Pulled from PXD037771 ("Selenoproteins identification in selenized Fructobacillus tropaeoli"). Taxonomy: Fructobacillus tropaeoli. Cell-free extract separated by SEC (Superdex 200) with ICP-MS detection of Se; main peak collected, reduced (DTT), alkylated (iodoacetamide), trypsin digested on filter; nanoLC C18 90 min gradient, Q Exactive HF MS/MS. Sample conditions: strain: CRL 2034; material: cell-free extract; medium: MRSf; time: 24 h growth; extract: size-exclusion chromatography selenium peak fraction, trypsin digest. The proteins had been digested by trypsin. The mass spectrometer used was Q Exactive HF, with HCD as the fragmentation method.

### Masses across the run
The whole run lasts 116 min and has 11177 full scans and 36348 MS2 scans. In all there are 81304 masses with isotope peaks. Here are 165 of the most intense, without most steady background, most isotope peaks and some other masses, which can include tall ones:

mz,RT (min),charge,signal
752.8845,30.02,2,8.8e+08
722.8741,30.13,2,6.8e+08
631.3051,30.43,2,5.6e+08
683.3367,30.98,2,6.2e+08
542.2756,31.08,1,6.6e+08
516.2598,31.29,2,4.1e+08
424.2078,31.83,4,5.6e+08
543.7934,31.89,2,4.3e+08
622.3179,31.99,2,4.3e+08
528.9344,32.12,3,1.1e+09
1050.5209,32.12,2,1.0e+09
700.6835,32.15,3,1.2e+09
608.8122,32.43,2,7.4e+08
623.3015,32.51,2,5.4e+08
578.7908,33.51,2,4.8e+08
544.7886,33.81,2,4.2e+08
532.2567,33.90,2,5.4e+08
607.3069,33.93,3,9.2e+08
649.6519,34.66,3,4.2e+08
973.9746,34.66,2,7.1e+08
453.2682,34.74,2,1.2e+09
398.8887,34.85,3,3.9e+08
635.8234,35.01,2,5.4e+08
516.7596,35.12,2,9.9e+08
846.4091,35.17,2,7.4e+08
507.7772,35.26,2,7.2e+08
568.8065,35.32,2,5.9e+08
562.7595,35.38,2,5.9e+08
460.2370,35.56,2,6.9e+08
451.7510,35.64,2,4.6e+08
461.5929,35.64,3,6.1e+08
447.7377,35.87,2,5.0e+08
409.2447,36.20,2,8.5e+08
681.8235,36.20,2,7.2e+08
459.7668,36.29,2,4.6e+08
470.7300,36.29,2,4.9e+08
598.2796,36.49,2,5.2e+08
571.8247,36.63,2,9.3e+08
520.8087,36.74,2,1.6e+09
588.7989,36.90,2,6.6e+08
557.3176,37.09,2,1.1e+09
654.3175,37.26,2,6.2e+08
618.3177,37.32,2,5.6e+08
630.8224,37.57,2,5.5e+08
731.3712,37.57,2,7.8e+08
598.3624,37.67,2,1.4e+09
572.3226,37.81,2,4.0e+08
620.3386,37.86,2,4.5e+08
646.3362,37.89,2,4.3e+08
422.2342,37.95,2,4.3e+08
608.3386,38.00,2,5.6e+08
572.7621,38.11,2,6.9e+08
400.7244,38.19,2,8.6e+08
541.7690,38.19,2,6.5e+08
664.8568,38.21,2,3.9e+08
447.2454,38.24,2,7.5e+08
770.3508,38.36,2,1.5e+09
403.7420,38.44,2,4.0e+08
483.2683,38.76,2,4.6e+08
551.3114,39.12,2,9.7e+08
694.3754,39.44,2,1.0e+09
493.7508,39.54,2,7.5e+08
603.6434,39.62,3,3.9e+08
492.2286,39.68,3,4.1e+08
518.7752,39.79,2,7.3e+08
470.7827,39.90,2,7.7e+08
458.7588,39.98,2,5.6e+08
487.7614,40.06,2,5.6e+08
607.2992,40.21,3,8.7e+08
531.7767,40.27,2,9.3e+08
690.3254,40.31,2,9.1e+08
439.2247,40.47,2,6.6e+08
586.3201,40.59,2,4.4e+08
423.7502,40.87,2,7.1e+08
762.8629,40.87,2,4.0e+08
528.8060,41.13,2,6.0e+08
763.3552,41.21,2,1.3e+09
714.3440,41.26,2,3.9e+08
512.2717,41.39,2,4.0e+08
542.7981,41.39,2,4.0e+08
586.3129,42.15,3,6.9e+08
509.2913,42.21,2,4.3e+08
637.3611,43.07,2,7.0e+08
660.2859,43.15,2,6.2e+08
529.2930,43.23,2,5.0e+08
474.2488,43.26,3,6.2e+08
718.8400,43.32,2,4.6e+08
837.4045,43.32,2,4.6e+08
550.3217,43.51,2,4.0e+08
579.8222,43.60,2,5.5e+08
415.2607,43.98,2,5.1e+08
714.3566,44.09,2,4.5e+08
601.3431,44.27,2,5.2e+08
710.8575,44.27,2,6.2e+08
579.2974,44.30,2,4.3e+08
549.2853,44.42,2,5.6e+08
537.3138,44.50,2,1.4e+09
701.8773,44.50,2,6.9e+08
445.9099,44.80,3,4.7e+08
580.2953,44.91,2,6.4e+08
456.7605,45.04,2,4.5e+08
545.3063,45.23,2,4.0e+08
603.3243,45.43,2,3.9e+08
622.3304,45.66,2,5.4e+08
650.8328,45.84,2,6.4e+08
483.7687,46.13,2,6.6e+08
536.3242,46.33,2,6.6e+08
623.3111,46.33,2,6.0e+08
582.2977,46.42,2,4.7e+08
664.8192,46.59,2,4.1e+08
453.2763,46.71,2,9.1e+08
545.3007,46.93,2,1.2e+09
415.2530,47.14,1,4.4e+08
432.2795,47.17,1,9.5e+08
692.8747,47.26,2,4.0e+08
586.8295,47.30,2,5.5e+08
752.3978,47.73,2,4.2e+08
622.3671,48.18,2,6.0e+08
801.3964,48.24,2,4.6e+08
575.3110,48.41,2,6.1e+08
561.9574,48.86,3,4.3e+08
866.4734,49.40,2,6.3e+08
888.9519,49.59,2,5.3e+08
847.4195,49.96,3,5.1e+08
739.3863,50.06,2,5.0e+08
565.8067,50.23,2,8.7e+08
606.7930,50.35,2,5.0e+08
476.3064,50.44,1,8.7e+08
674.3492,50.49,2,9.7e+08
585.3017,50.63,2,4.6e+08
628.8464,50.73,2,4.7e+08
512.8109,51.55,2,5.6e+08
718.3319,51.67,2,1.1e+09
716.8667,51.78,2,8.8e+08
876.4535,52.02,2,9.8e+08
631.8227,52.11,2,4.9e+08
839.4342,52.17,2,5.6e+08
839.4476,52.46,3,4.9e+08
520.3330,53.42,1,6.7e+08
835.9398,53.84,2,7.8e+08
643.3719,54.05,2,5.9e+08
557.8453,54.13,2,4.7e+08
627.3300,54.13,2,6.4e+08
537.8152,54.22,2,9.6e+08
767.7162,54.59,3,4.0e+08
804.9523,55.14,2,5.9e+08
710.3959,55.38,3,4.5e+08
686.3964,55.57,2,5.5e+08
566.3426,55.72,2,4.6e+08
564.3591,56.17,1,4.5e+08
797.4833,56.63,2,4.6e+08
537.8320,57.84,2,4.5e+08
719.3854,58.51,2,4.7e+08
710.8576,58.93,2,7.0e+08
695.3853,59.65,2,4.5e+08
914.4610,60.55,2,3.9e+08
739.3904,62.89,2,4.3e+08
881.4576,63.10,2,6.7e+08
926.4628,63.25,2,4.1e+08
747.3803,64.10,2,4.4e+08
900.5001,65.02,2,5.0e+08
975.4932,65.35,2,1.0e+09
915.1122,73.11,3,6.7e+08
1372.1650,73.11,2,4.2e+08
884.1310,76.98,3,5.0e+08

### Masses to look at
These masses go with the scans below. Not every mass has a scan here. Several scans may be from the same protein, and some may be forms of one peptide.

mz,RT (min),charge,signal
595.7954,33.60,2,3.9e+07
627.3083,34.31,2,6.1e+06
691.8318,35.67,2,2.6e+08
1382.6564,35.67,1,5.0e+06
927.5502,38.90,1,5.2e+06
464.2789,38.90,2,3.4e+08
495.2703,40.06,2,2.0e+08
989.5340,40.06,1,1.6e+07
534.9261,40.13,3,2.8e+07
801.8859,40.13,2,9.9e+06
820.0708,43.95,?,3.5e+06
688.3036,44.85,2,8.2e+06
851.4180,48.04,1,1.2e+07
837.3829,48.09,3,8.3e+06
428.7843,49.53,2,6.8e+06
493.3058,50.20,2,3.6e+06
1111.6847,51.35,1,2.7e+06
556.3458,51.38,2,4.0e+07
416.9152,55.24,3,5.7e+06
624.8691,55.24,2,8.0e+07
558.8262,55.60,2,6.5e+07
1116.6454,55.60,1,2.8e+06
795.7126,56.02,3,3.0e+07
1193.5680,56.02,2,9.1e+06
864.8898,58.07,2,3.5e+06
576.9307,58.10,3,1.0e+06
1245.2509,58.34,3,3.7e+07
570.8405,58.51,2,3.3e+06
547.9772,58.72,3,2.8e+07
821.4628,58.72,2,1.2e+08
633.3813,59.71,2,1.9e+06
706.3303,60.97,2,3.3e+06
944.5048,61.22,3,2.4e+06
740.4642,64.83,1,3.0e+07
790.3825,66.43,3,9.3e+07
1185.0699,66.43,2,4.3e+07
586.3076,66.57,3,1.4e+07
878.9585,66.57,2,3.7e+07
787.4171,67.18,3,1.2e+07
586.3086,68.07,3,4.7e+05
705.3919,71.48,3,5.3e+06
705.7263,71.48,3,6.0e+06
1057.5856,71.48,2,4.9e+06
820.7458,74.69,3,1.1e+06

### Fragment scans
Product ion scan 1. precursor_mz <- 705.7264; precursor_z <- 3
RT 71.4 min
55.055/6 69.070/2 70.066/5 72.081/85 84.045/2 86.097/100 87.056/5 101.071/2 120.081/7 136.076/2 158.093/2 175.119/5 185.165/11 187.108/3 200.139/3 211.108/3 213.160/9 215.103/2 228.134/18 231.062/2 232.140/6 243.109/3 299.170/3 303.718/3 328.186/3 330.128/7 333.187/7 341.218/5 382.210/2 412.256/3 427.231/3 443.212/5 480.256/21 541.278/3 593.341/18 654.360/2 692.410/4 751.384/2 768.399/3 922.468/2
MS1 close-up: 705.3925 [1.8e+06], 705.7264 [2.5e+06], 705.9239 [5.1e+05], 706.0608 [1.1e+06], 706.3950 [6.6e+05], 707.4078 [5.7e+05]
Possible sequences:
- LNIANQNIVLVDDVLFTGR with an M+1 precursor, secure
Peak identities:
86.097: immonium L/I
72.081: immonium V
480.256: y4
593.341: y5
228.134: b2
185.165: internal IV-CO
213.160: internal IV
333.187: y3
330.128: internal VDD
120.081: immonium F
232.140: y2
87.056: immonium N
341.218: b3
175.119: y1
443.212: internal LVDD
692.410: y6
243.109: internal NQ
427.231: internal IANQ
412.256: b4
200.139: a2
768.399: b7
187.108: internal VD-CO
299.170: internal NIA
328.186: internal LVD
211.108: b2-NH3
158.093: y1-NH3
215.103: internal VD
84.045: immonium Q-NH3
654.360: b6
231.062: internal DD
922.468: y8
101.071: immonium Q

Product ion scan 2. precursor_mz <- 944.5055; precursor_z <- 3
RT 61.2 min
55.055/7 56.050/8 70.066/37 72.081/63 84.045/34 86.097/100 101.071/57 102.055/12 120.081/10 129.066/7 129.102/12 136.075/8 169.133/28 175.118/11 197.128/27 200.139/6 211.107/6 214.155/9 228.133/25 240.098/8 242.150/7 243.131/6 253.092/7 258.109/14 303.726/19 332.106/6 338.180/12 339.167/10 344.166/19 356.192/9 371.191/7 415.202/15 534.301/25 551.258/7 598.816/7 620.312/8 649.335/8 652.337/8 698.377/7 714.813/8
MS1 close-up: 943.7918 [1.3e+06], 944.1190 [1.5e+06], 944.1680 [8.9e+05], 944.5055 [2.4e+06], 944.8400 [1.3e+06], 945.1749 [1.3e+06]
Possible sequences:
- IADRLEQLEQVQIPVM[Oxidation]AIDVTNYR with an M+1 precursor, outside chance
Peak identities:
86.097: immonium L/I
72.081: immonium V
101.071: immonium Q
70.066: immonium P
84.045: immonium E-H2O
415.202: internal PVM[Oxidation]A
102.055: immonium E
338.180: y2
175.118: y1
356.192: internal QVQ
136.075: immonium Y
652.337: y5
371.191: internal LEQ
598.816: b10(2+)
698.377: b6

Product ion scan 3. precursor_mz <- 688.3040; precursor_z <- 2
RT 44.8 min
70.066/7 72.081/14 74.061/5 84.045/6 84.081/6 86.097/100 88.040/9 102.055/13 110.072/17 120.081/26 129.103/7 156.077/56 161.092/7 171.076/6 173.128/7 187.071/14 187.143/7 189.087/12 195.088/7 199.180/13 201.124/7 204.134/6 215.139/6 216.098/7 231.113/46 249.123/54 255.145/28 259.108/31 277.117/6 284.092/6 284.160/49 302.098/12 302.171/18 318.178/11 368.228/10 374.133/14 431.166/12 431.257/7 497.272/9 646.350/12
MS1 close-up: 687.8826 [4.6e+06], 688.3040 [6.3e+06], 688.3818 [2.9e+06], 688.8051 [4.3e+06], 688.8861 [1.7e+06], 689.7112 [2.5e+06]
Possible sequences:
- EFDGEDSVEIVH, probable
Peak identities:
86.097: immonium L/I
156.077: y1
249.123: a2
259.108: b2-H2O
255.145: y2
120.081: immonium F
110.072: immonium H
72.081: immonium V
187.071: internal GE
374.133: b3-H2O
102.055: a1
302.098: internal DGE
368.228: y3
88.040: immonium D
497.272: y4
84.045: immonium E-H2O
277.117: b2

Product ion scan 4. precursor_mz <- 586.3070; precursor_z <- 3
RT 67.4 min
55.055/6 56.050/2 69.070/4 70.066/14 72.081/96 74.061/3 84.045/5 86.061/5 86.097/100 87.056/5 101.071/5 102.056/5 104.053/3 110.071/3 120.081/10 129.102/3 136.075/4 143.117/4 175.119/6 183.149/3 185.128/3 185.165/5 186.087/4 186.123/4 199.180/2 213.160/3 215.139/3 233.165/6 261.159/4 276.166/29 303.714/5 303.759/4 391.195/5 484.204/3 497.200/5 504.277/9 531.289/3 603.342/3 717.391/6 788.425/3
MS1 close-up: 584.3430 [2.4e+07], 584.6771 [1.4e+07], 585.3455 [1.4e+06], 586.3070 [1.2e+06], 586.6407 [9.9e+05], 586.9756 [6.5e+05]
Possible sequences:
- EDGNVELVIANVIDTR, probable
Peak identities:
86.097: immonium L/I
72.081: immonium V
276.166: y2
504.277: y4
175.119: y1
717.391: y6
102.056: a1
84.045: immonium E-H2O
185.165: internal LV-CO
87.056: immonium N
497.200: b5-H2O
391.195: y3
186.087: internal AN
788.425: y7
603.342: y5
185.128: internal IA
213.160: internal LV
74.061: immonium T

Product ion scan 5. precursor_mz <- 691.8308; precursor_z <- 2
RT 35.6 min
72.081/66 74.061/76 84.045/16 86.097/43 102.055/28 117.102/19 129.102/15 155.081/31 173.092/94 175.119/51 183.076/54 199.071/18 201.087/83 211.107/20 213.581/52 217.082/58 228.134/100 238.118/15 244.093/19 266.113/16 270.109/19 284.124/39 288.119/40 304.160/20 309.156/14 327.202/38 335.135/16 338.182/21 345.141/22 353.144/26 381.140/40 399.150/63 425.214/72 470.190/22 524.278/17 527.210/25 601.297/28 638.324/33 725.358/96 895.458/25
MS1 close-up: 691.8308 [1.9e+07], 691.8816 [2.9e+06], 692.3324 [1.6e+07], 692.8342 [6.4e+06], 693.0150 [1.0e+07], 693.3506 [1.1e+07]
Possible sequences:
- EATDAGLSNVSYR, secure
Peak identities:
725.358: y6
173.092: a2
201.087: b2
74.061: immonium T
425.214: y3
72.081: immonium V
399.150: b4-H2O
217.082: internal TD
183.076: b2-H2O
175.119: y1
86.097: immonium L/I
288.119: internal ATD
284.124: b3-H2O
638.324: y5
102.055: a1
527.210: b6-H2O
895.458: y8
345.141: internal TDAG
470.190: b5-H2O
338.182: y2
244.093: internal DAG
270.109: internal ATD-H2O
199.071: internal TD-H2O
524.278: y4
84.045: immonium E-H2O

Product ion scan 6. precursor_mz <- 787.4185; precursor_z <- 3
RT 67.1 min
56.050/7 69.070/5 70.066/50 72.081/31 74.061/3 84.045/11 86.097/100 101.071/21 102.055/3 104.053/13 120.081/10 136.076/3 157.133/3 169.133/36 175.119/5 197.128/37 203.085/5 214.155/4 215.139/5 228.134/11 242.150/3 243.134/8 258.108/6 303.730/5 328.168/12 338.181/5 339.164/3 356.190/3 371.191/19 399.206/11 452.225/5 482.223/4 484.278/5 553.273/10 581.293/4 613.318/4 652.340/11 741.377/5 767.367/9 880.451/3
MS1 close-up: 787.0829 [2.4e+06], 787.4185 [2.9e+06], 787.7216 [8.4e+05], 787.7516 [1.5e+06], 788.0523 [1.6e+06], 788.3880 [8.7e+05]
Possible sequences:
- LEQLEQVQIPVMAIDVTNYR with an M+1 precursor, secure
Peak identities:
86.097: immonium L/I
70.066: immonium P
197.128: internal PV
169.133: internal PV-CO
72.081: immonium V
101.071: immonium Q
371.191: b3
104.053: immonium M
328.168: internal PVM
652.340: y5
399.206: internal PVMA
228.134: internal QV
84.045: immonium E-H2O
553.273: y4
767.367: y6
243.134: b2
258.108: internal EQ
452.225: y3
175.119: y1
484.278: b4
215.139: a2
741.377: b6
203.085: internal MA
338.181: y2
214.155: internal QL-CO
613.318: b5
356.190: internal QVQ
242.150: internal QL
880.451: y7
74.061: immonium T
102.055: immonium E
136.076: immonium Y

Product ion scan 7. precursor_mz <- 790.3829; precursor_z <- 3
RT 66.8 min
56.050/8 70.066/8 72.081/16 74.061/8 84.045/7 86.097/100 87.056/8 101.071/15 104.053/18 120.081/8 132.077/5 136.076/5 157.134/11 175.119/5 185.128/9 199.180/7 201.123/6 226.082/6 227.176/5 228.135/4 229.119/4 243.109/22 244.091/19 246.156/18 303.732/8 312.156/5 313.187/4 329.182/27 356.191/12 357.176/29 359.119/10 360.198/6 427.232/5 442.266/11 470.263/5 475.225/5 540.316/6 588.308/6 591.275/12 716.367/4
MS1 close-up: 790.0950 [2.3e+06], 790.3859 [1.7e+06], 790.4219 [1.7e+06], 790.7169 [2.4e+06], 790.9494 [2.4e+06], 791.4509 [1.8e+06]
Possible sequences:
- AIQNITSFDNTMIDTITEDAR, probable
Peak identities:
86.097: immonium L/I
329.182: internal NIT
246.156: y2
104.053: immonium M
101.071: immonium Q
591.275: y5
157.134: a2
185.128: b2
74.061: immonium T
120.081: immonium F
87.056: immonium N
84.045: immonium E-H2O
201.123: internal ID-CO
540.316: b5
175.119: y1
427.232: b4
229.119: internal ID
313.187: b3
228.135: internal NI
Looks chimeric with: NQILNLTTDNANILLQIDNAR, 3+, precursor 789.76. Ions: b2 243.109, b3 356.191, y3 360.198, y4 475.225, y5 588.308, y6 716.367

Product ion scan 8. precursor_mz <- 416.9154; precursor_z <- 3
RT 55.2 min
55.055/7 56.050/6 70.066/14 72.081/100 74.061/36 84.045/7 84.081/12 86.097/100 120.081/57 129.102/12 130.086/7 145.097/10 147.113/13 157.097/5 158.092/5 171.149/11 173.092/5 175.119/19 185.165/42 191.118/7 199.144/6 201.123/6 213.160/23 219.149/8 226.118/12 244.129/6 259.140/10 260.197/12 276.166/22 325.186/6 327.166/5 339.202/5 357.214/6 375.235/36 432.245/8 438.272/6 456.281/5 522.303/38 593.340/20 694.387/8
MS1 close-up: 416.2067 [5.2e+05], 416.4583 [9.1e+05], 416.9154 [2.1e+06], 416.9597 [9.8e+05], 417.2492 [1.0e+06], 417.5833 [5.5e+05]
Possible sequences:
- LVVGSVTAFVTR, secure
Peak identities:
86.097: immonium L/I
72.081: immonium V
120.081: immonium F
185.165: a2
522.303: y4
375.235: y3
74.061: immonium T
213.160: b2
276.166: y2
593.340: y5
175.119: y1
129.102: internal VG-CO
226.118: internal VGS-H2O
171.149: internal VV-CO
145.097: internal TA-CO
259.140: y2-NH3
694.387: y6
244.129: internal VGS
201.123: internal VT
438.272: b5-H2O
199.144: internal VV
173.092: internal TA
157.097: internal VG
456.281: b5
158.092: y1-NH3

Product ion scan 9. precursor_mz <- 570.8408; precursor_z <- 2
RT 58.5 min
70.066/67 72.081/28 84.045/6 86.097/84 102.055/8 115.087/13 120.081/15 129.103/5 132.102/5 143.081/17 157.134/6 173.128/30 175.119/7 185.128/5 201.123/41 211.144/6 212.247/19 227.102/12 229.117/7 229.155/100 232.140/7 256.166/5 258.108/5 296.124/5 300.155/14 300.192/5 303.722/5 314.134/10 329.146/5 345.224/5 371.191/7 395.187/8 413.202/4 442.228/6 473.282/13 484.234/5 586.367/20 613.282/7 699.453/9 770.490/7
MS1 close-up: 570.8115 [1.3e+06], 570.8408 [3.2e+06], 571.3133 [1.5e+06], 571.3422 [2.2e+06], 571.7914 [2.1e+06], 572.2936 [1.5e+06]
Possible sequences:
- AALDALIQIGR, secure
Peak identities:
86.097: immonium L/I
586.367: y5
143.081: b2
300.155: internal ALD
473.282: y4
115.087: a2
699.453: y6
371.191: b4
232.140: y2
175.119: y1
770.490: y7
442.228: b5
84.045: immonium Q-NH3
345.224: y3
256.166: b3

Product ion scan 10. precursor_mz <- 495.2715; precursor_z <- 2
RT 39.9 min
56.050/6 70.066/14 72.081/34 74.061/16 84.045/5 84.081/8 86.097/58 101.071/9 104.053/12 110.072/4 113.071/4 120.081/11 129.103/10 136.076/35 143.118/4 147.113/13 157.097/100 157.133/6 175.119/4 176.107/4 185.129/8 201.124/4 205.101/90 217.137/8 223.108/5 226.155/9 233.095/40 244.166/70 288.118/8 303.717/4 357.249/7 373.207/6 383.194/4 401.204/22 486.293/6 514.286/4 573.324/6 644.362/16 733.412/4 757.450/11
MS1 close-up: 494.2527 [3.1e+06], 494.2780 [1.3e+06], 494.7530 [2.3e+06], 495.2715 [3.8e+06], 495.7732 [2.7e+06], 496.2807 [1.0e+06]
Possible sequences:
- TMIATDIPK, secure
Peak identities:
205.101: a2
244.166: y2
86.097: immonium L/I
233.095: b2
401.204: internal IATD
74.061: a1
644.362: y6
70.066: immonium P
147.113: y1
104.053: immonium M
757.450: y7
129.103: y1-H2O
226.155: y2-H2O
288.118: internal ATD
84.081: immonium K-NH3
185.129: internal IA
357.249: y3
157.133: internal IA-CO
573.324: y5

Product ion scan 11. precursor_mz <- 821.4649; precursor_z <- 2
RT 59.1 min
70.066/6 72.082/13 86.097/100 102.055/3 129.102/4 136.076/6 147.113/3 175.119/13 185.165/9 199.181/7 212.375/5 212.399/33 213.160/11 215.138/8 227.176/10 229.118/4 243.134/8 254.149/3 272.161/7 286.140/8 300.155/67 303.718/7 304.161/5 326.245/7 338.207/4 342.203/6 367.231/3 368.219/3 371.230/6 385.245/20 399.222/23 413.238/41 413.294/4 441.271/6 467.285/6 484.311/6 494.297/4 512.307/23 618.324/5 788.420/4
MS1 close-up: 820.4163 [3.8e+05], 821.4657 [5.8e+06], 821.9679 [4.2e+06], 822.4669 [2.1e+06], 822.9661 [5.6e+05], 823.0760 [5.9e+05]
Possible sequences:
- ADLIVIGATGLNTVER, probable
Peak identities:
86.097: immonium L/I
300.155: b3
413.238: b4
512.307: b5
385.245: a4
72.082: immonium V
175.119: y1
213.160: internal IV
227.176: internal LI
185.165: internal IV-CO
272.161: a3
326.245: internal LIV
199.181: internal LI-CO
342.203: internal DLI
484.311: a5
441.271: internal DLIV
304.161: y2
618.324: y5
788.420: y7
494.297: b5-H2O
229.118: internal DL
102.055: immonium E

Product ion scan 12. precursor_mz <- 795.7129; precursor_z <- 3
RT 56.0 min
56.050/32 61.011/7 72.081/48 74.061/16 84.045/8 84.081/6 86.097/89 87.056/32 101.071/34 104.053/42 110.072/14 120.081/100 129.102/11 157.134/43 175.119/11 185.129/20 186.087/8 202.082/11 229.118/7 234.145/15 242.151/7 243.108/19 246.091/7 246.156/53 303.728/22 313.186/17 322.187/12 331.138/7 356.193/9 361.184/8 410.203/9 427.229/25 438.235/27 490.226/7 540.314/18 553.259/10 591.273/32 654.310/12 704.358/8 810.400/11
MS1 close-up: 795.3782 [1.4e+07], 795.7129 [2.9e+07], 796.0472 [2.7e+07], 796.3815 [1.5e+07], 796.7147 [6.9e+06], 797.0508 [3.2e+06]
Compared with scan 7, this peptide measures about 15.99 Da heavier. Shared peaks include that scan's b2, b3, b4, b5, y1, y2 and y5.
Possible sequences:
- AIQNITSFDNTM[Oxidation]IDTITEDAR, secure
Peak identities:
120.081: immonium F
86.097: immonium L/I
246.156: y2
157.134: a2
104.053: immonium M
101.071: immonium Q
591.273: y5
87.056: immonium N
427.229: b4
185.129: b2
243.108: internal QN
540.314: b5
313.186: b3
74.061: immonium T
175.119: y1
356.193: internal IQN
410.203: b4-NH3
704.358: y6
84.045: immonium E-H2O
361.184: y3
490.226: y4
242.151: internal IQ
229.118: internal ID

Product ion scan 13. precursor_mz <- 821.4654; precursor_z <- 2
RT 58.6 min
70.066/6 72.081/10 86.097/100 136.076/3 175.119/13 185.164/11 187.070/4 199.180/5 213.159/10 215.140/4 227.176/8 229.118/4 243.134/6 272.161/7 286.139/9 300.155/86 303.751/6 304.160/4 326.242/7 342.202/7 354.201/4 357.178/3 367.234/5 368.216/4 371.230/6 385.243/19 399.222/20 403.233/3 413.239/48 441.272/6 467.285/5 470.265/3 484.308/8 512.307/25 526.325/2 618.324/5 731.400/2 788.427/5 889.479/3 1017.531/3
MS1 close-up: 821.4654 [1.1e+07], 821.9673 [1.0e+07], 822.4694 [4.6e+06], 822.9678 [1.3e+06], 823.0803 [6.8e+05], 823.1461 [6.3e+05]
The same precursor as scan 11 and at about the same time. The peaks in common include scan 11's b3, b4, b5, y1, y2, y5 and y7.
Possible sequences:
- ADLIVIGATGLNTVER, secure
Peak identities:
86.097: immonium L/I
300.155: b3
413.239: b4
512.307: b5
385.243: a4
175.119: y1
185.164: internal IV-CO
213.159: internal IV
72.081: immonium V
227.176: internal LI
272.161: a3
326.242: internal LIV
342.202: internal DLI
441.272: internal DLIV
199.180: internal LI-CO
618.324: y5
788.427: y7
187.070: b2
304.160: y2
229.118: internal DL
403.233: y3
1017.531: y10
889.479: y8
731.400: y6

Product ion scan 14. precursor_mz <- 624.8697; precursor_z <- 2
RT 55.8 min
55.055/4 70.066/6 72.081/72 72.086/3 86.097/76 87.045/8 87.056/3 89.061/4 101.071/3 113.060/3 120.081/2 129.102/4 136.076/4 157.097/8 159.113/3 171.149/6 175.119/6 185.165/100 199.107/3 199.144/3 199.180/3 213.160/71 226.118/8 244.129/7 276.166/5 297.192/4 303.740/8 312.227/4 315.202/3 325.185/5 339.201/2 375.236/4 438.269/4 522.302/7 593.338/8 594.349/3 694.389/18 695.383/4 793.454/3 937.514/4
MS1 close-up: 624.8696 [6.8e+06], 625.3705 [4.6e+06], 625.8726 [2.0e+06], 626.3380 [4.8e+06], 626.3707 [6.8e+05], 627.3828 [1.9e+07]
Same neutral mass as scan 8, in a different charge state. The peaks in common include scan 8's b2, y1, y2, y3, y4, y5 and y6.
Possible sequences:
- LVVGSVTAFVTR, secure
Peak identities:
185.165: a2
86.097: immonium L/I
72.081: immonium V
213.160: b2
694.389: y6
226.118: internal VGS-H2O
593.338: y5
157.097: internal VG
244.129: internal VGS
522.302: y4
175.119: y1
171.149: internal VV-CO
276.166: y2
375.236: y3
937.514: y9
129.102: internal VG-CO
438.269: b5-H2O
312.227: b3
199.144: internal VV
793.454: y7
120.081: immonium F

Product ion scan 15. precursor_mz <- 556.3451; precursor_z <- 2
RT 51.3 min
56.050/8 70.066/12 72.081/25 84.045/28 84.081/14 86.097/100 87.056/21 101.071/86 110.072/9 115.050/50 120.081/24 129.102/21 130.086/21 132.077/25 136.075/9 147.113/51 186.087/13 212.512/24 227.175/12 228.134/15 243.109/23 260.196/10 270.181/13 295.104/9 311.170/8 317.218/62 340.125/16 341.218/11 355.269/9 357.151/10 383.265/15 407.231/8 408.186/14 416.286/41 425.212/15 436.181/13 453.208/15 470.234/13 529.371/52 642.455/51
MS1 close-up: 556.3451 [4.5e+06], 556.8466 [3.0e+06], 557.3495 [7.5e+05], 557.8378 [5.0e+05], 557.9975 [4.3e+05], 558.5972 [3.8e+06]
Possible sequences:
- GGQNLILVGIK, secure
Peak identities:
86.097: immonium L/I
101.071: immonium Q
317.218: y3
529.371: y5
642.455: y6
147.113: y1
115.050: b2
416.286: y4
84.045: immonium Q-NH3
72.081: immonium V
243.109: b3
87.056: a2
130.086: y1-NH3
129.102: y1-H2O
340.125: b4-NH3
228.134: internal NL
383.265: internal ILVG
453.208: b5-NH3
84.081: immonium K-NH3
270.181: internal LVG
470.234: b5
186.087: internal GQ
227.175: internal LI
341.218: internal NLI
260.196: y2
357.151: b4

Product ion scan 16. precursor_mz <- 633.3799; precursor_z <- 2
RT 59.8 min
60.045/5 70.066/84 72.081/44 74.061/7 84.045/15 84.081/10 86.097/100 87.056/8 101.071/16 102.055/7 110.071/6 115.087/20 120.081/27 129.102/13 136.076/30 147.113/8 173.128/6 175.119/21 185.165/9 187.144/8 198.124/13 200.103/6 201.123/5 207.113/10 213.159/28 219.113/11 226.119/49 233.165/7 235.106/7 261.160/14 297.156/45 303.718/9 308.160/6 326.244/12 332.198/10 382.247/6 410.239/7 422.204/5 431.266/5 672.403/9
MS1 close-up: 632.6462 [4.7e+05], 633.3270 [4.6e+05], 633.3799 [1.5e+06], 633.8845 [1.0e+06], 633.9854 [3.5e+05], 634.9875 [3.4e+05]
Possible sequences:
- PQAIALAVLVDR, outside chance
Peak identities:
86.097: immonium L/I
70.066: immonium P
226.119: b2
297.156: b3
72.081: immonium V
213.159: internal VL
175.119: y1
101.071: immonium Q
84.045: immonium Q-NH3
198.124: a2
672.403: y6
185.165: internal VL-CO
410.239: b4
382.247: a4
200.103: internal QA

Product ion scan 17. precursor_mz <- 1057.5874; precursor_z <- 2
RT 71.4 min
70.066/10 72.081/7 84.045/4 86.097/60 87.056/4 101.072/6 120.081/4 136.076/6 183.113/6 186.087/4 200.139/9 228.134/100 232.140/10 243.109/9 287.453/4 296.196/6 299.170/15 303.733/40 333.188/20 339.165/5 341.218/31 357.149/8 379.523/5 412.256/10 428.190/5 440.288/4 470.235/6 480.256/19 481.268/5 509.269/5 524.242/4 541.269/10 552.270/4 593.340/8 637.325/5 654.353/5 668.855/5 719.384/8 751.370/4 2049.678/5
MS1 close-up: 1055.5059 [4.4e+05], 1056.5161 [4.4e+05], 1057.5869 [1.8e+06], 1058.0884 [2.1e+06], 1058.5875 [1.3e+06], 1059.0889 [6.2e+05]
Possible sequences:
- LNIANQNIVLVDDVLFTGR, probable
Peak identities:
228.134: b2
86.097: immonium L/I
341.218: b3
333.188: y3
480.256: y4
299.170: internal NIA
412.256: b4
232.140: y2
200.139: a2
243.109: internal NQ
593.340: y5
357.149: internal NQN
72.081: immonium V
470.235: internal NQNI
101.072: immonium Q
637.325: b6-NH3
428.190: internal ANQN
654.353: b6
509.269: b5-NH3
440.288: internal NIVL
751.370: b7-NH3
87.056: immonium N
186.087: internal AN
84.045: immonium Q-NH3
120.081: immonium F

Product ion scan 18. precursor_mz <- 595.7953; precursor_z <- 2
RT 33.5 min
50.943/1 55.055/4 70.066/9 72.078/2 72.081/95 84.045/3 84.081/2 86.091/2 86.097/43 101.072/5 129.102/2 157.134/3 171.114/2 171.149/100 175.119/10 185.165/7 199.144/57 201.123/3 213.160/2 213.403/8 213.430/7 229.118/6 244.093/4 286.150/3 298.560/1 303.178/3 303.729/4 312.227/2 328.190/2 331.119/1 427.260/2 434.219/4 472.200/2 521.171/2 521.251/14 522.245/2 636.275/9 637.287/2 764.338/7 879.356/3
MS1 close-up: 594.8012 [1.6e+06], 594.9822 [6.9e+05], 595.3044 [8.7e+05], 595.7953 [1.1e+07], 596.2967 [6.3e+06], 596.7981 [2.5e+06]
Possible sequences:
- VVLDQDSMQR, secure
Peak identities:
171.149: a2
72.081: immonium V
199.144: b2
86.097: immonium L/I
521.251: y4
175.119: y1
636.275: y5
764.338: y6
185.165: internal VL-CO
229.118: internal LD
101.072: immonium Q
244.093: internal DQ
434.219: y3
201.123: internal LD-CO
303.178: y2
84.045: immonium Q-NH3
286.150: y2-NH3
879.356: y7
328.190: internal VLD
312.227: b3
213.160: internal VL
427.260: b4

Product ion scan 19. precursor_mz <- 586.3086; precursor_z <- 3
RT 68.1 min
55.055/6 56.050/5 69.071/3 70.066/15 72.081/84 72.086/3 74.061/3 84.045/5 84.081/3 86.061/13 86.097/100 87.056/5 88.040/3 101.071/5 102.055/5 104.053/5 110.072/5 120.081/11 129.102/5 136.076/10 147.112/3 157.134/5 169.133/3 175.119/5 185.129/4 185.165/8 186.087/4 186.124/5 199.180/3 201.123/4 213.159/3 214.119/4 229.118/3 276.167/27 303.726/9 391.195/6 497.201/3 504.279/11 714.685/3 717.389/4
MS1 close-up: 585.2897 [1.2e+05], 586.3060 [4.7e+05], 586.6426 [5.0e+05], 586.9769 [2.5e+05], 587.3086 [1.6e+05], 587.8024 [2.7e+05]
The same precursor as scan 4. Recurring here: scan 4's y1, y2, y3, y4 and y6.
Possible sequences:
- EDGNVELVIANVIDTR, probable
Peak identities:
86.097: immonium L/I
72.081: immonium V
276.167: y2
504.279: y4
185.165: internal LV-CO
391.195: y3
102.055: a1
186.124: internal NV-CO
84.045: immonium E-H2O
175.119: y1
157.134: internal IA-CO
87.056: immonium N
717.389: y6
185.129: internal IA
201.123: internal VE-CO
186.087: internal AN
214.119: internal NV
74.061: immonium T
213.159: internal LV
229.118: internal VE
497.201: b5-H2O
88.040: immonium D

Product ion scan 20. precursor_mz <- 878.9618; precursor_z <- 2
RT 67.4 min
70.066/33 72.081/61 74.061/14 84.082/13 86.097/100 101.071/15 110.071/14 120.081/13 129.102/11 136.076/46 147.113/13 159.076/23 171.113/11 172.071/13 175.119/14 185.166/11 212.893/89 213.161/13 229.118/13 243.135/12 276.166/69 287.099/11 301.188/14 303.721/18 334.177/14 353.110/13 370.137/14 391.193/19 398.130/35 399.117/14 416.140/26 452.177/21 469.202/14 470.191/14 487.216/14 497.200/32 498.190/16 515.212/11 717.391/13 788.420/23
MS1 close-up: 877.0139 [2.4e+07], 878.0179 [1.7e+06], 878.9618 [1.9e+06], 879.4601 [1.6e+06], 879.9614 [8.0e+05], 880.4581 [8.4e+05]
The same neutral mass as scan 19, in a different charge state. Recurring here: that scan's y1, y2, y3 and y6.
Possible sequences:
- EDGNVELVIANVIDTR, probable
Peak identities:
86.097: immonium L/I
276.166: y2
72.081: immonium V
398.130: b4-H2O
497.200: b5-H2O
416.140: b4
788.420: y7
391.193: y3
498.190: b5-NH3
399.117: b4-NH3
487.216: a5
175.119: y1
74.061: immonium T
229.118: internal VE
717.391: y6
172.071: internal GN
213.161: internal LV
243.135: internal EL
515.212: b5
287.099: internal DGN
185.166: internal LV-CO

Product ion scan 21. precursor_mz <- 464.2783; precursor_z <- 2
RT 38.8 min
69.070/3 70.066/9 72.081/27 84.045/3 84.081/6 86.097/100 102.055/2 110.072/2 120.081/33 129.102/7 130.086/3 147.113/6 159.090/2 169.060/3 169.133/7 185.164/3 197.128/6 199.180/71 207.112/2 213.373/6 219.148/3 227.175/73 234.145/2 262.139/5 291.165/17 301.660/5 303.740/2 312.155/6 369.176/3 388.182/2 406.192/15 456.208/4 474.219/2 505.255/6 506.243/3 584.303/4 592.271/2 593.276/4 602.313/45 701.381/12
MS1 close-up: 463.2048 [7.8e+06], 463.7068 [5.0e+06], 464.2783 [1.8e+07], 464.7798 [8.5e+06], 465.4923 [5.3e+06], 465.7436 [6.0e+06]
Possible sequences:
- ILVPVDGSK, secure
Peak identities:
86.097: immonium L/I
227.175: b2
199.180: a2
602.313: y6
72.081: immonium V
291.165: y3
406.192: y4
701.381: y7
70.066: immonium P
129.102: y1-H2O
169.133: internal VP-CO
147.113: y1
312.155: internal PVD
197.128: internal VP
84.081: immonium K-NH3
301.660: y6(2+)
456.208: internal PVDGS
584.303: y6-H2O
369.176: internal PVDG
130.086: y1-NH3
388.182: y4-H2O
234.145: y2

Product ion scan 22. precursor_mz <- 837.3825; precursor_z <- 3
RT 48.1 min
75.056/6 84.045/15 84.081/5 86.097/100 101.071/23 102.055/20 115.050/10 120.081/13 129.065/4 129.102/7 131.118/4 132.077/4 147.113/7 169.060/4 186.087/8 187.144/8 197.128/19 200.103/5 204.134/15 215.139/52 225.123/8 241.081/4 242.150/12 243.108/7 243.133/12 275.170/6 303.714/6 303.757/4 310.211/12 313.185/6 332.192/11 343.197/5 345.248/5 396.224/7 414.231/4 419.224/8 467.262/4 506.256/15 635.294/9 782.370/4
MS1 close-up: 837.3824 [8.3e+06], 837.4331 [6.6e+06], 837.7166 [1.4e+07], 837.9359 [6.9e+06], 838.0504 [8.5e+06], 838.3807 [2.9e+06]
Possible sequences:
- EIETYHNLLEGGQEDFESSGAGK, probable
Peak identities:
86.097: immonium L/I
215.139: a2
101.071: immonium Q
102.055: a1
204.134: y2
84.045: immonium E-H2O
506.256: y6
120.081: immonium F
243.133: b2
332.192: y4
115.050: internal GG
635.294: y7
186.087: internal GQ
225.123: b2-H2O
419.224: y5
147.113: y1
243.108: internal GGQ
129.102: y1-H2O
275.170: y3
84.081: immonium K-NH3
129.065: internal GA
782.370: y8

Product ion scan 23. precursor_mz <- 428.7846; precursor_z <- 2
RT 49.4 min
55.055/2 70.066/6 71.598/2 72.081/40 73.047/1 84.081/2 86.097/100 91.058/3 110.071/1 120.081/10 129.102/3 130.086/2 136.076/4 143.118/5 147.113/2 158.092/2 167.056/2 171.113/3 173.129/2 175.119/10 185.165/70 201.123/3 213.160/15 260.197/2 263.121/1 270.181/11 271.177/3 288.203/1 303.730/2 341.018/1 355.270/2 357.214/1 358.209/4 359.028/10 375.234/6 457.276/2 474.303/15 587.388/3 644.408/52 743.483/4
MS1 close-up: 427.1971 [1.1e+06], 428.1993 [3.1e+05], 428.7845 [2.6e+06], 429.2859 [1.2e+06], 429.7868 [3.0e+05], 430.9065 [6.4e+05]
Possible sequences:
- LVGIVSLR, secure
Peak identities:
86.097: immonium L/I
185.165: a2
644.408: y6
72.081: immonium V
213.160: b2
474.303: y4
270.181: b3
175.119: y1
375.234: y3
143.118: internal GI-CO
358.209: y3-NH3
743.483: y7
201.123: internal SL
171.113: internal GI
587.388: y5
271.177: y2-NH3
158.092: y1-NH3
457.276: y4-NH3
173.129: internal SL-CO
288.203: y2
357.214: internal GIVS

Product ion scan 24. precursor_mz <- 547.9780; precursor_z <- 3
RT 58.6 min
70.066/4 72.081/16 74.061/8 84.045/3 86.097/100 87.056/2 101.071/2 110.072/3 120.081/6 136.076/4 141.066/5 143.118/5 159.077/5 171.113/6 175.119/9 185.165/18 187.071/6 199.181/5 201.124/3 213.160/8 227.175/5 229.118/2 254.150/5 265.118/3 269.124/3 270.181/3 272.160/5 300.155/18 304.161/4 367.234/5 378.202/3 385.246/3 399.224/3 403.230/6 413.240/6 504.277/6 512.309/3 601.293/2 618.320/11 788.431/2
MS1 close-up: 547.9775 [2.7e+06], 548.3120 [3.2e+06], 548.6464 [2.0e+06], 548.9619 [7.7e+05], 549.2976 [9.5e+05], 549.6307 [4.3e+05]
The same neutral mass as scan 11, in a different charge state and at about the same time. Recurring here: scan 11's b3, b4, b5, y1, y2, y5 and y7.
Possible sequences:
- ADLIVIGATGLNTVER, secure
Peak identities:
86.097: immonium L/I
300.155: b3
185.165: internal IV-CO
72.081: immonium V
618.320: y5
175.119: y1
74.061: immonium T
213.160: internal IV
413.240: b4
187.071: b2
171.113: internal IG
403.230: y3
504.277: y4
199.181: internal LI-CO
159.077: a2
272.160: a3
227.175: internal LI
143.118: internal IG-CO
304.161: y2
385.246: a4
270.181: internal VIG
512.309: b5
84.045: immonium E-H2O
201.124: internal TV
788.431: y7
87.056: immonium N
601.293: y5-NH3
229.118: internal DL

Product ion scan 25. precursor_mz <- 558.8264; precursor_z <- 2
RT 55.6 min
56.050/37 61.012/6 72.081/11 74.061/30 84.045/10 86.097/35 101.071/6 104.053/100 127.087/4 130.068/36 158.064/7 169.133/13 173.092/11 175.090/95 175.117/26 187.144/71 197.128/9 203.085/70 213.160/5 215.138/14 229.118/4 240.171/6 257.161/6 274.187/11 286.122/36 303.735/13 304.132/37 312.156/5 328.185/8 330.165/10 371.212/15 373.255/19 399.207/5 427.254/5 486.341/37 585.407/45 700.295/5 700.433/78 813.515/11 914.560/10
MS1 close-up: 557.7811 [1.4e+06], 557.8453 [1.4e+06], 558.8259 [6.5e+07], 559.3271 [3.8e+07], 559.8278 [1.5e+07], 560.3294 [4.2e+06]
Possible sequences:
- MATIDVLVVR, secure
Peak identities:
104.053: immonium M
175.090: a2
700.433: y6
187.144: internal TI-CO
203.085: b2
585.407: y5
304.132: b3
486.341: y4
286.122: b3-H2O
86.097: immonium L/I
74.061: immonium T
175.117: y1
373.255: y3
215.138: internal TI
173.092: internal AT
274.187: y2
72.081: immonium V
813.515: y7
330.165: internal TID
914.560: y8
197.128: internal TI-H2O
328.185: internal IDV
257.161: y2-NH3
312.156: internal TID-H2O
399.207: b4-H2O
427.254: internal DVLV
213.160: internal VL
229.118: internal ID

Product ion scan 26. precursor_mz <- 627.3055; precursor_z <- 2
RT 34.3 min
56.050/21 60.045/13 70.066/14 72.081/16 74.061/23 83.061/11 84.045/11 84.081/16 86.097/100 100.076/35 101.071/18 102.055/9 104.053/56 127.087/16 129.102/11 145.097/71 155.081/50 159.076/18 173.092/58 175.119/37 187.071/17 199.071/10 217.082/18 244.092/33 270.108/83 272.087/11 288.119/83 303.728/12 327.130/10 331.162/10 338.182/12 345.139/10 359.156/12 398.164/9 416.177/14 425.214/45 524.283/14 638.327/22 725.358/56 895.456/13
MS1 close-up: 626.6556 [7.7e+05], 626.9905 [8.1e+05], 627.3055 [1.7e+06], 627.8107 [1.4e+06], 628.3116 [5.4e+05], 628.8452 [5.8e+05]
Against scan 5, this peptide measures about 129.05 Da lighter. The peaks in common include scan 5's y1, y2, y3, y4, y5, y6 and y8.
Possible sequences:
- ATDAGLSNVSYR, probable
Peak identities:
86.097: immonium L/I
270.108: b3-H2O
288.119: b3
145.097: a2
173.092: b2
725.358: y6
155.081: b2-H2O
425.214: y3
175.119: y1
244.092: internal DAG
74.061: immonium T
638.327: y5
217.082: internal TD
159.076: internal DA-CO
187.071: internal DA
72.081: immonium V
524.283: y4
416.177: b5
895.456: y8
60.045: immonium S
359.156: b4
338.182: y2
345.139: internal TDAG
331.162: a4
199.071: internal TD-H2O
398.164: b5-H2O

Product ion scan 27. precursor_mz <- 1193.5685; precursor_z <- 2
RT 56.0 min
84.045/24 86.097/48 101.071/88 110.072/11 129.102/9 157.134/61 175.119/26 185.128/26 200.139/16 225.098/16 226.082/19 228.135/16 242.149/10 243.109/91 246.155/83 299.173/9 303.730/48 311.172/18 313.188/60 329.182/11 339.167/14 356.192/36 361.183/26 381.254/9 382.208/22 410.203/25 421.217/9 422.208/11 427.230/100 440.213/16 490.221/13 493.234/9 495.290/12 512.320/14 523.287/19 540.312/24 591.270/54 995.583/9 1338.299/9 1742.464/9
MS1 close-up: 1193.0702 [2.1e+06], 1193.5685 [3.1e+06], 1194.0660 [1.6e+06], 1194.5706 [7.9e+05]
Possible sequences:
- AIQNITSFDNTM[Oxidation]IDTITEDAR with an M+1 precursor, probable
Peak identities:
427.230: b4
243.109: internal QN
101.071: immonium Q
246.155: y2
157.134: a2
313.188: b3
591.270: y5
86.097: immonium L/I
356.192: internal IQN
361.183: y3
185.128: b2
175.119: y1
410.203: b4-NH3
84.045: immonium E-H2O
540.312: b5
523.287: b5-NH3
311.172: internal NIT-H2O
200.139: internal NI-CO
228.135: internal NI
512.320: a5
490.221: y4
329.182: internal NIT
242.149: internal IQ

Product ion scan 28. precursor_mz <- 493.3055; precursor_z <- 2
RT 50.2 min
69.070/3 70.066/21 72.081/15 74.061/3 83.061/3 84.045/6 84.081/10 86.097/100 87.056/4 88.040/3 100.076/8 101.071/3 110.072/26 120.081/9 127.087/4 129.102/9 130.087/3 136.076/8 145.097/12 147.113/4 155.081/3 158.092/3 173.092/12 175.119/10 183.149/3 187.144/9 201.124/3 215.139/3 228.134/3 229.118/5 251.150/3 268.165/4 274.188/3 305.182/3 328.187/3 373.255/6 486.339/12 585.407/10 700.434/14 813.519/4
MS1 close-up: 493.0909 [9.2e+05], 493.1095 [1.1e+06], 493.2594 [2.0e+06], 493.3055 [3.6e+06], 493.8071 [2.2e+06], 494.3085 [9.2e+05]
Relative to scan 25, the neutral mass is about 131.04 Da lighter. Recurring here: that scan's y1, y2, y3, y4, y5, y6 and y7. Shifted by that mass: that scan's b3 to 173.092 (b2 here).
Possible sequences:
- ATIDVLVVR, secure
Peak identities:
86.097: immonium L/I
72.081: immonium V
700.434: y6
145.097: a2
173.092: b2
486.339: y4
175.119: y1
585.407: y5
187.144: internal TI-CO
373.255: y3
229.118: internal ID
268.165: b3-H2O
813.519: y7
201.124: internal ID-CO
155.081: b2-H2O
74.061: immonium T
328.187: internal IDV
88.040: immonium D
158.092: y1-NH3
274.188: y2
215.139: internal TI

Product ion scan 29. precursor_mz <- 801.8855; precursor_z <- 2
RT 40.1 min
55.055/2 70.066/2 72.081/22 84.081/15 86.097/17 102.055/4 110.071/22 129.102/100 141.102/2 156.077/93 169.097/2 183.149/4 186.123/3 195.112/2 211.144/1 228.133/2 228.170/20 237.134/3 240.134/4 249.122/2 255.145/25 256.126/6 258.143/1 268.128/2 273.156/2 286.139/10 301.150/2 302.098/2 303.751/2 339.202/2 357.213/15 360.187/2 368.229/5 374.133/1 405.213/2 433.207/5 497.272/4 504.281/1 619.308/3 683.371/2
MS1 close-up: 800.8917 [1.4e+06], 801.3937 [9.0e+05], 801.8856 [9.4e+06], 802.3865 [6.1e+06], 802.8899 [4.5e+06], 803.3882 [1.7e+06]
Relative to scan 3, this peptide measures about 227.16 Da heavier. The peaks in common include scan 3's y1, y2, y3 and y4. Shifted by that mass: that scan's b2 to 504.281 (b4 here).
Possible sequences:
- VKEFDGEDSVEIVH, secure
Peak identities:
156.077: y1
255.145: y2
110.071: immonium H
72.081: immonium V
228.170: b2
86.097: immonium L/I
84.081: immonium K-NH3
357.213: b3
368.229: y3
102.055: immonium E
240.134: internal KE-H2O
497.272: y4
237.134: y2-H2O
619.308: b5
339.202: b3-H2O
683.371: y6
405.213: internal KEF
302.098: internal DGE
258.143: internal KE
211.144: b2-NH3
504.281: b4

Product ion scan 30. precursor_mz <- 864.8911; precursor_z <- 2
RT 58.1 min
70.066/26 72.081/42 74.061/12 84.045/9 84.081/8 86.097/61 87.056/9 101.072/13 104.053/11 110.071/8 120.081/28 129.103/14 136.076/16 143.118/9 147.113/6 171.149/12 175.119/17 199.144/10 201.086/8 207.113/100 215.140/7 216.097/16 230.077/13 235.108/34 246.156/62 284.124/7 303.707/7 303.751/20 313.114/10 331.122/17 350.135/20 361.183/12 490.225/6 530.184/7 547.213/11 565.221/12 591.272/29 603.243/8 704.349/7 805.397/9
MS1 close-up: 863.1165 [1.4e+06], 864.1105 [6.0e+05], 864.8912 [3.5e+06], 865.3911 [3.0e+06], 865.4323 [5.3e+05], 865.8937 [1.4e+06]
Compared with scan 7, this peptide measures about 640.36 Da lighter. Recurring here: that scan's y1, y2 and y5.
Possible sequences:
- SFDNTMIDTITEDAR, secure
Peak identities:
207.113: a2
246.156: y2
86.097: immonium L/I
235.108: b2
591.272: y5
120.081: immonium F
350.135: b3
175.119: y1
331.122: internal DNT
216.097: internal NT
230.077: internal DN
565.221: b5
74.061: immonium T
361.183: y3
547.213: b5-H2O
104.053: immonium M
313.114: internal DNT-H2O
87.056: immonium N
805.397: y7
84.045: immonium E-H2O
215.140: internal TI
704.349: y6
490.225: y4

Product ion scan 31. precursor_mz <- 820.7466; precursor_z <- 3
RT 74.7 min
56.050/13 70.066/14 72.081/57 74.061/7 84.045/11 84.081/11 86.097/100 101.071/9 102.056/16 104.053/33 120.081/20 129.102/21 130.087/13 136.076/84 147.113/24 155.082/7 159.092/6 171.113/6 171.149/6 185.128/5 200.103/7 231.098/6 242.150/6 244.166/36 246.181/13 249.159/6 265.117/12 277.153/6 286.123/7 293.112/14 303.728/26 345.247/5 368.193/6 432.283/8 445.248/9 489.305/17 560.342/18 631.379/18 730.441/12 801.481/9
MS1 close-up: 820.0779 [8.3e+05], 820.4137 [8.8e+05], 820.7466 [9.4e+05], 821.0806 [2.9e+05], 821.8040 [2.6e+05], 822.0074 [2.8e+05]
Possible sequences:
- YEDQTAGALMATEYLAVAAGSVVK with an M+2 precursor, probable
Peak identities:
86.097: immonium L/I
136.076: immonium Y
72.081: immonium V
104.053: immonium M
147.113: y1
129.102: y1-H2O
560.342: y6
631.379: y7
489.305: y5
102.056: immonium E
293.112: b2
130.087: y1-NH3
246.181: y2
265.117: a2
730.441: y8
84.081: immonium K-NH3
84.045: immonium E-H2O
101.071: immonium Q
801.481: y9
432.283: y4
74.061: y1(2+)
200.103: internal AGA
242.150: internal GAL
171.113: internal AV
231.098: internal TE
277.153: internal YL
249.159: internal YL-CO
185.128: internal AL
345.247: y3

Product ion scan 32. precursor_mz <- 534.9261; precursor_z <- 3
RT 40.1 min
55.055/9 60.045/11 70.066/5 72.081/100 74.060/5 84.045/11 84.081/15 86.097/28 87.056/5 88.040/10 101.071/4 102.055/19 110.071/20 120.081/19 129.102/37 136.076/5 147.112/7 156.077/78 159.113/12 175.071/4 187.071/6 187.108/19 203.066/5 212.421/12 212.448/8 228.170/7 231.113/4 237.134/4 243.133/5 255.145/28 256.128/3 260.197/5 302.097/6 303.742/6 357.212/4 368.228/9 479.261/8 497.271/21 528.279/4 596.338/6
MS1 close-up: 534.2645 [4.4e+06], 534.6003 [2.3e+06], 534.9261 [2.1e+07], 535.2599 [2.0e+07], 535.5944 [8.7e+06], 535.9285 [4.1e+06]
Same neutral mass as scan 29, in a different charge state and at about the same time. Recurring here: scan 29's b2, b3, y1, y2, y3 and y4.
Possible sequences:
- VKEFDGEDSVEIVH, secure
Peak identities:
72.081: immonium V
156.077: y1
86.097: immonium L/I
255.145: y2
497.271: y4
110.071: immonium H
102.055: immonium E
187.108: internal SV
120.081: immonium F
84.081: immonium K-NH3
159.113: internal SV-CO
60.045: immonium S
84.045: immonium E-H2O
88.040: immonium D
368.228: y3
479.261: y4-H2O
228.170: b2
187.071: internal GE
302.097: internal DGE
596.338: y5
243.133: internal EI
203.066: internal DS
357.212: b3
237.134: y2-H2O
175.071: internal DS-CO

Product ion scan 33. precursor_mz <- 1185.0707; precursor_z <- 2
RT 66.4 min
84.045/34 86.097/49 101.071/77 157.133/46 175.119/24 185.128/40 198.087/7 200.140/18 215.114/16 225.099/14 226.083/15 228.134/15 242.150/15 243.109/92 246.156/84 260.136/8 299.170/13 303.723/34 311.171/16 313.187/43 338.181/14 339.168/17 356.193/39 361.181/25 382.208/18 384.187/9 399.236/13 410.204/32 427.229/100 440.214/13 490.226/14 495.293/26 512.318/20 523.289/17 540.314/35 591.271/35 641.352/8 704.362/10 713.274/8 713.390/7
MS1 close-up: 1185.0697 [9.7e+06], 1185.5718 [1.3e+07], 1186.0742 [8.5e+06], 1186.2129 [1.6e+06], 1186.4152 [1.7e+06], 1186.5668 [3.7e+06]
The same neutral mass as scan 7, in a different charge state and at about the same time. Recurring here: scan 7's b2, b3, b4, b5, y1, y2 and y5.
Possible sequences:
- AIQNITSFDNTMIDTITEDAR, secure
Peak identities:
427.229: b4
243.109: internal QN
246.156: y2
101.071: immonium Q
86.097: immonium L/I
157.133: a2
313.187: b3
185.128: b2
356.193: internal IQN
540.314: b5
591.271: y5
84.045: immonium E-H2O
410.204: b4-NH3
361.181: y3
175.119: y1
512.318: a5
200.140: internal NI-CO
523.289: b5-NH3
215.114: internal QN-CO
228.134: internal NI
242.150: internal IQ
490.226: y4
399.236: a4
704.362: y6

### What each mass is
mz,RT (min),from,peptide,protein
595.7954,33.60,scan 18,VVLDQDSMQR,pyrR
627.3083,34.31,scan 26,ATDAGLSNVSYR,Universal stress protein UspA (A0A3F3HEM5)
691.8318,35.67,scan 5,EATDAGLSNVSYR,Universal stress protein UspA (A0A3F3HEM5)
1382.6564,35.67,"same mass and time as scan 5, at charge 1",EATDAGLSNVSYR,Universal stress protein UspA (A0A3F3HEM5)
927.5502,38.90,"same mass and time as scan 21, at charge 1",ILVPVDGSK,Universal stress protein UspA (A0A3F3HEM5)
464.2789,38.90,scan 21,ILVPVDGSK,Universal stress protein UspA (A0A3F3HEM5)
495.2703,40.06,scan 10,TMIATDIPK,Universal stress protein UspA (A0A3F3HEM5)
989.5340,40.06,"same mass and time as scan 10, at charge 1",TMIATDIPK,Universal stress protein UspA (A0A3F3HEM5)
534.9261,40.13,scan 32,VKEFDGEDSVEIVH,pyrR
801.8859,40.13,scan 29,VKEFDGEDSVEIVH,pyrR
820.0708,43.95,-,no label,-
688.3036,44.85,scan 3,EFDGEDSVEIVH,pyrR
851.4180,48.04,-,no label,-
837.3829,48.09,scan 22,EIETYHNLLEGGQEDFESSGAGK,"KRT9 of Homo sapiens (or a close relative), a contaminant"
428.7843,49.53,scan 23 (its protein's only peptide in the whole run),LVGIVSLR,Magnesium transporter MgtE (A0ABN9YMZ9) (rests on one peptide)
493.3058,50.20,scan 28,ATIDVLVVR,Universal stress protein UspA (A0A3F3HEM5)
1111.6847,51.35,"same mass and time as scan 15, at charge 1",GGQNLILVGIK,pyrR
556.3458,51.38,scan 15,GGQNLILVGIK,pyrR
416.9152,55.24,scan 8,LVVGSVTAFVTR,Universal stress protein UspA (A0A3F3HEM5)
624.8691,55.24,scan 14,LVVGSVTAFVTR,Universal stress protein UspA (A0A3F3HEM5)
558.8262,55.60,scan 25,MATIDVLVVR,Universal stress protein UspA (A0A3F3HEM5)
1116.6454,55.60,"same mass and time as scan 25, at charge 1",MATIDVLVVR,Universal stress protein UspA (A0A3F3HEM5)
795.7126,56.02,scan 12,AIQNITSFDNTM[Oxidation]IDTITEDAR,Universal stress protein UspA (A0A3F3HEM5)
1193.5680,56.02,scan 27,AIQNITSFDNTM[Oxidation]IDTITEDAR with an M+1 precursor,Universal stress protein UspA (A0A3F3HEM5)
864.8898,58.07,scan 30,SFDNTMIDTITEDAR,Universal stress protein UspA (A0A3F3HEM5)
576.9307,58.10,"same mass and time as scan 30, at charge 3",SFDNTMIDTITEDAR,Universal stress protein UspA (A0A3F3HEM5)
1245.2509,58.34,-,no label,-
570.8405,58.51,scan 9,AALDALIQIGR,pyrR
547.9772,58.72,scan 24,ADLIVIGATGLNTVER,Universal stress protein UspA (A0A3F3HEM5)
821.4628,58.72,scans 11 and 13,ADLIVIGATGLNTVER,Universal stress protein UspA (A0A3F3HEM5)
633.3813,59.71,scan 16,PQAIALAVLVDR (only a guess),"pyrR, if the peptide is right"
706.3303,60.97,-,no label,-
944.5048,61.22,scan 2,IADRLEQLEQVQIPVM[Oxidation]AIDVTNYR with an M+1 precursor (only a guess),"pyrR, if the peptide is right"
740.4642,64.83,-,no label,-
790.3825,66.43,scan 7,AIQNITSFDNTMIDTITEDAR,Universal stress protein UspA (A0A3F3HEM5)
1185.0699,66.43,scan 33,AIQNITSFDNTMIDTITEDAR,Universal stress protein UspA (A0A3F3HEM5)
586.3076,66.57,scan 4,EDGNVELVIANVIDTR,Universal stress protein UspA (A0A3F3HEM5)
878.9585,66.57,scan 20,EDGNVELVIANVIDTR,Universal stress protein UspA (A0A3F3HEM5)
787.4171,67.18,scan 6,LEQLEQVQIPVMAIDVTNYR with an M+1 precursor,pyrR
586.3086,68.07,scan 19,EDGNVELVIANVIDTR,Universal stress protein UspA (A0A3F3HEM5)
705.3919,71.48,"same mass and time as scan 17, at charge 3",LNIANQNIVLVDDVLFTGR,pyrR
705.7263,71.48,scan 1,LNIANQNIVLVDDVLFTGR with an M+1 precursor,pyrR
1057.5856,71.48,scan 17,LNIANQNIVLVDDVLFTGR,pyrR
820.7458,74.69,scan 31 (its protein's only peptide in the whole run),YEDQTAGALMATEYLAVAAGSVVK with an M+2 precursor,Magnesium transporter MgtE (A0ABN9YMZ9) (rests on one peptide)

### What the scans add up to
- Scans 1, 3, 6, 9, 15, 17, 18, 29 and 32: 7 peptides of Bifunctional protein PyrR (pyrR, A0A3F3GWE0). These scans cover residues 5-14, 29-39, 53-72, 90-108, 112-122 and 162-175 of its 175 residues. Scans 2 and 16 may belong here too.
- Scans 4, 5, 7, 8, 10, 11, 12, 13, 14, 19, 20, 21, 24, 25, 26, 27, 28, 30 and 33: 11 peptides of Universal stress protein UspA (FTRO_0040140, A0A3F3HEM5). These scans cover residues 8-16, 31-67, 76-88, 96-104 and 108-145 of its 152 residues.
- Scans 23 and 31: 2 peptides of Magnesium transporter MgtE (R53137_KAKDMLNK_00467, A0ABN9YMZ9). These scans cover residues 135-158 and 186-193 of its 455 residues.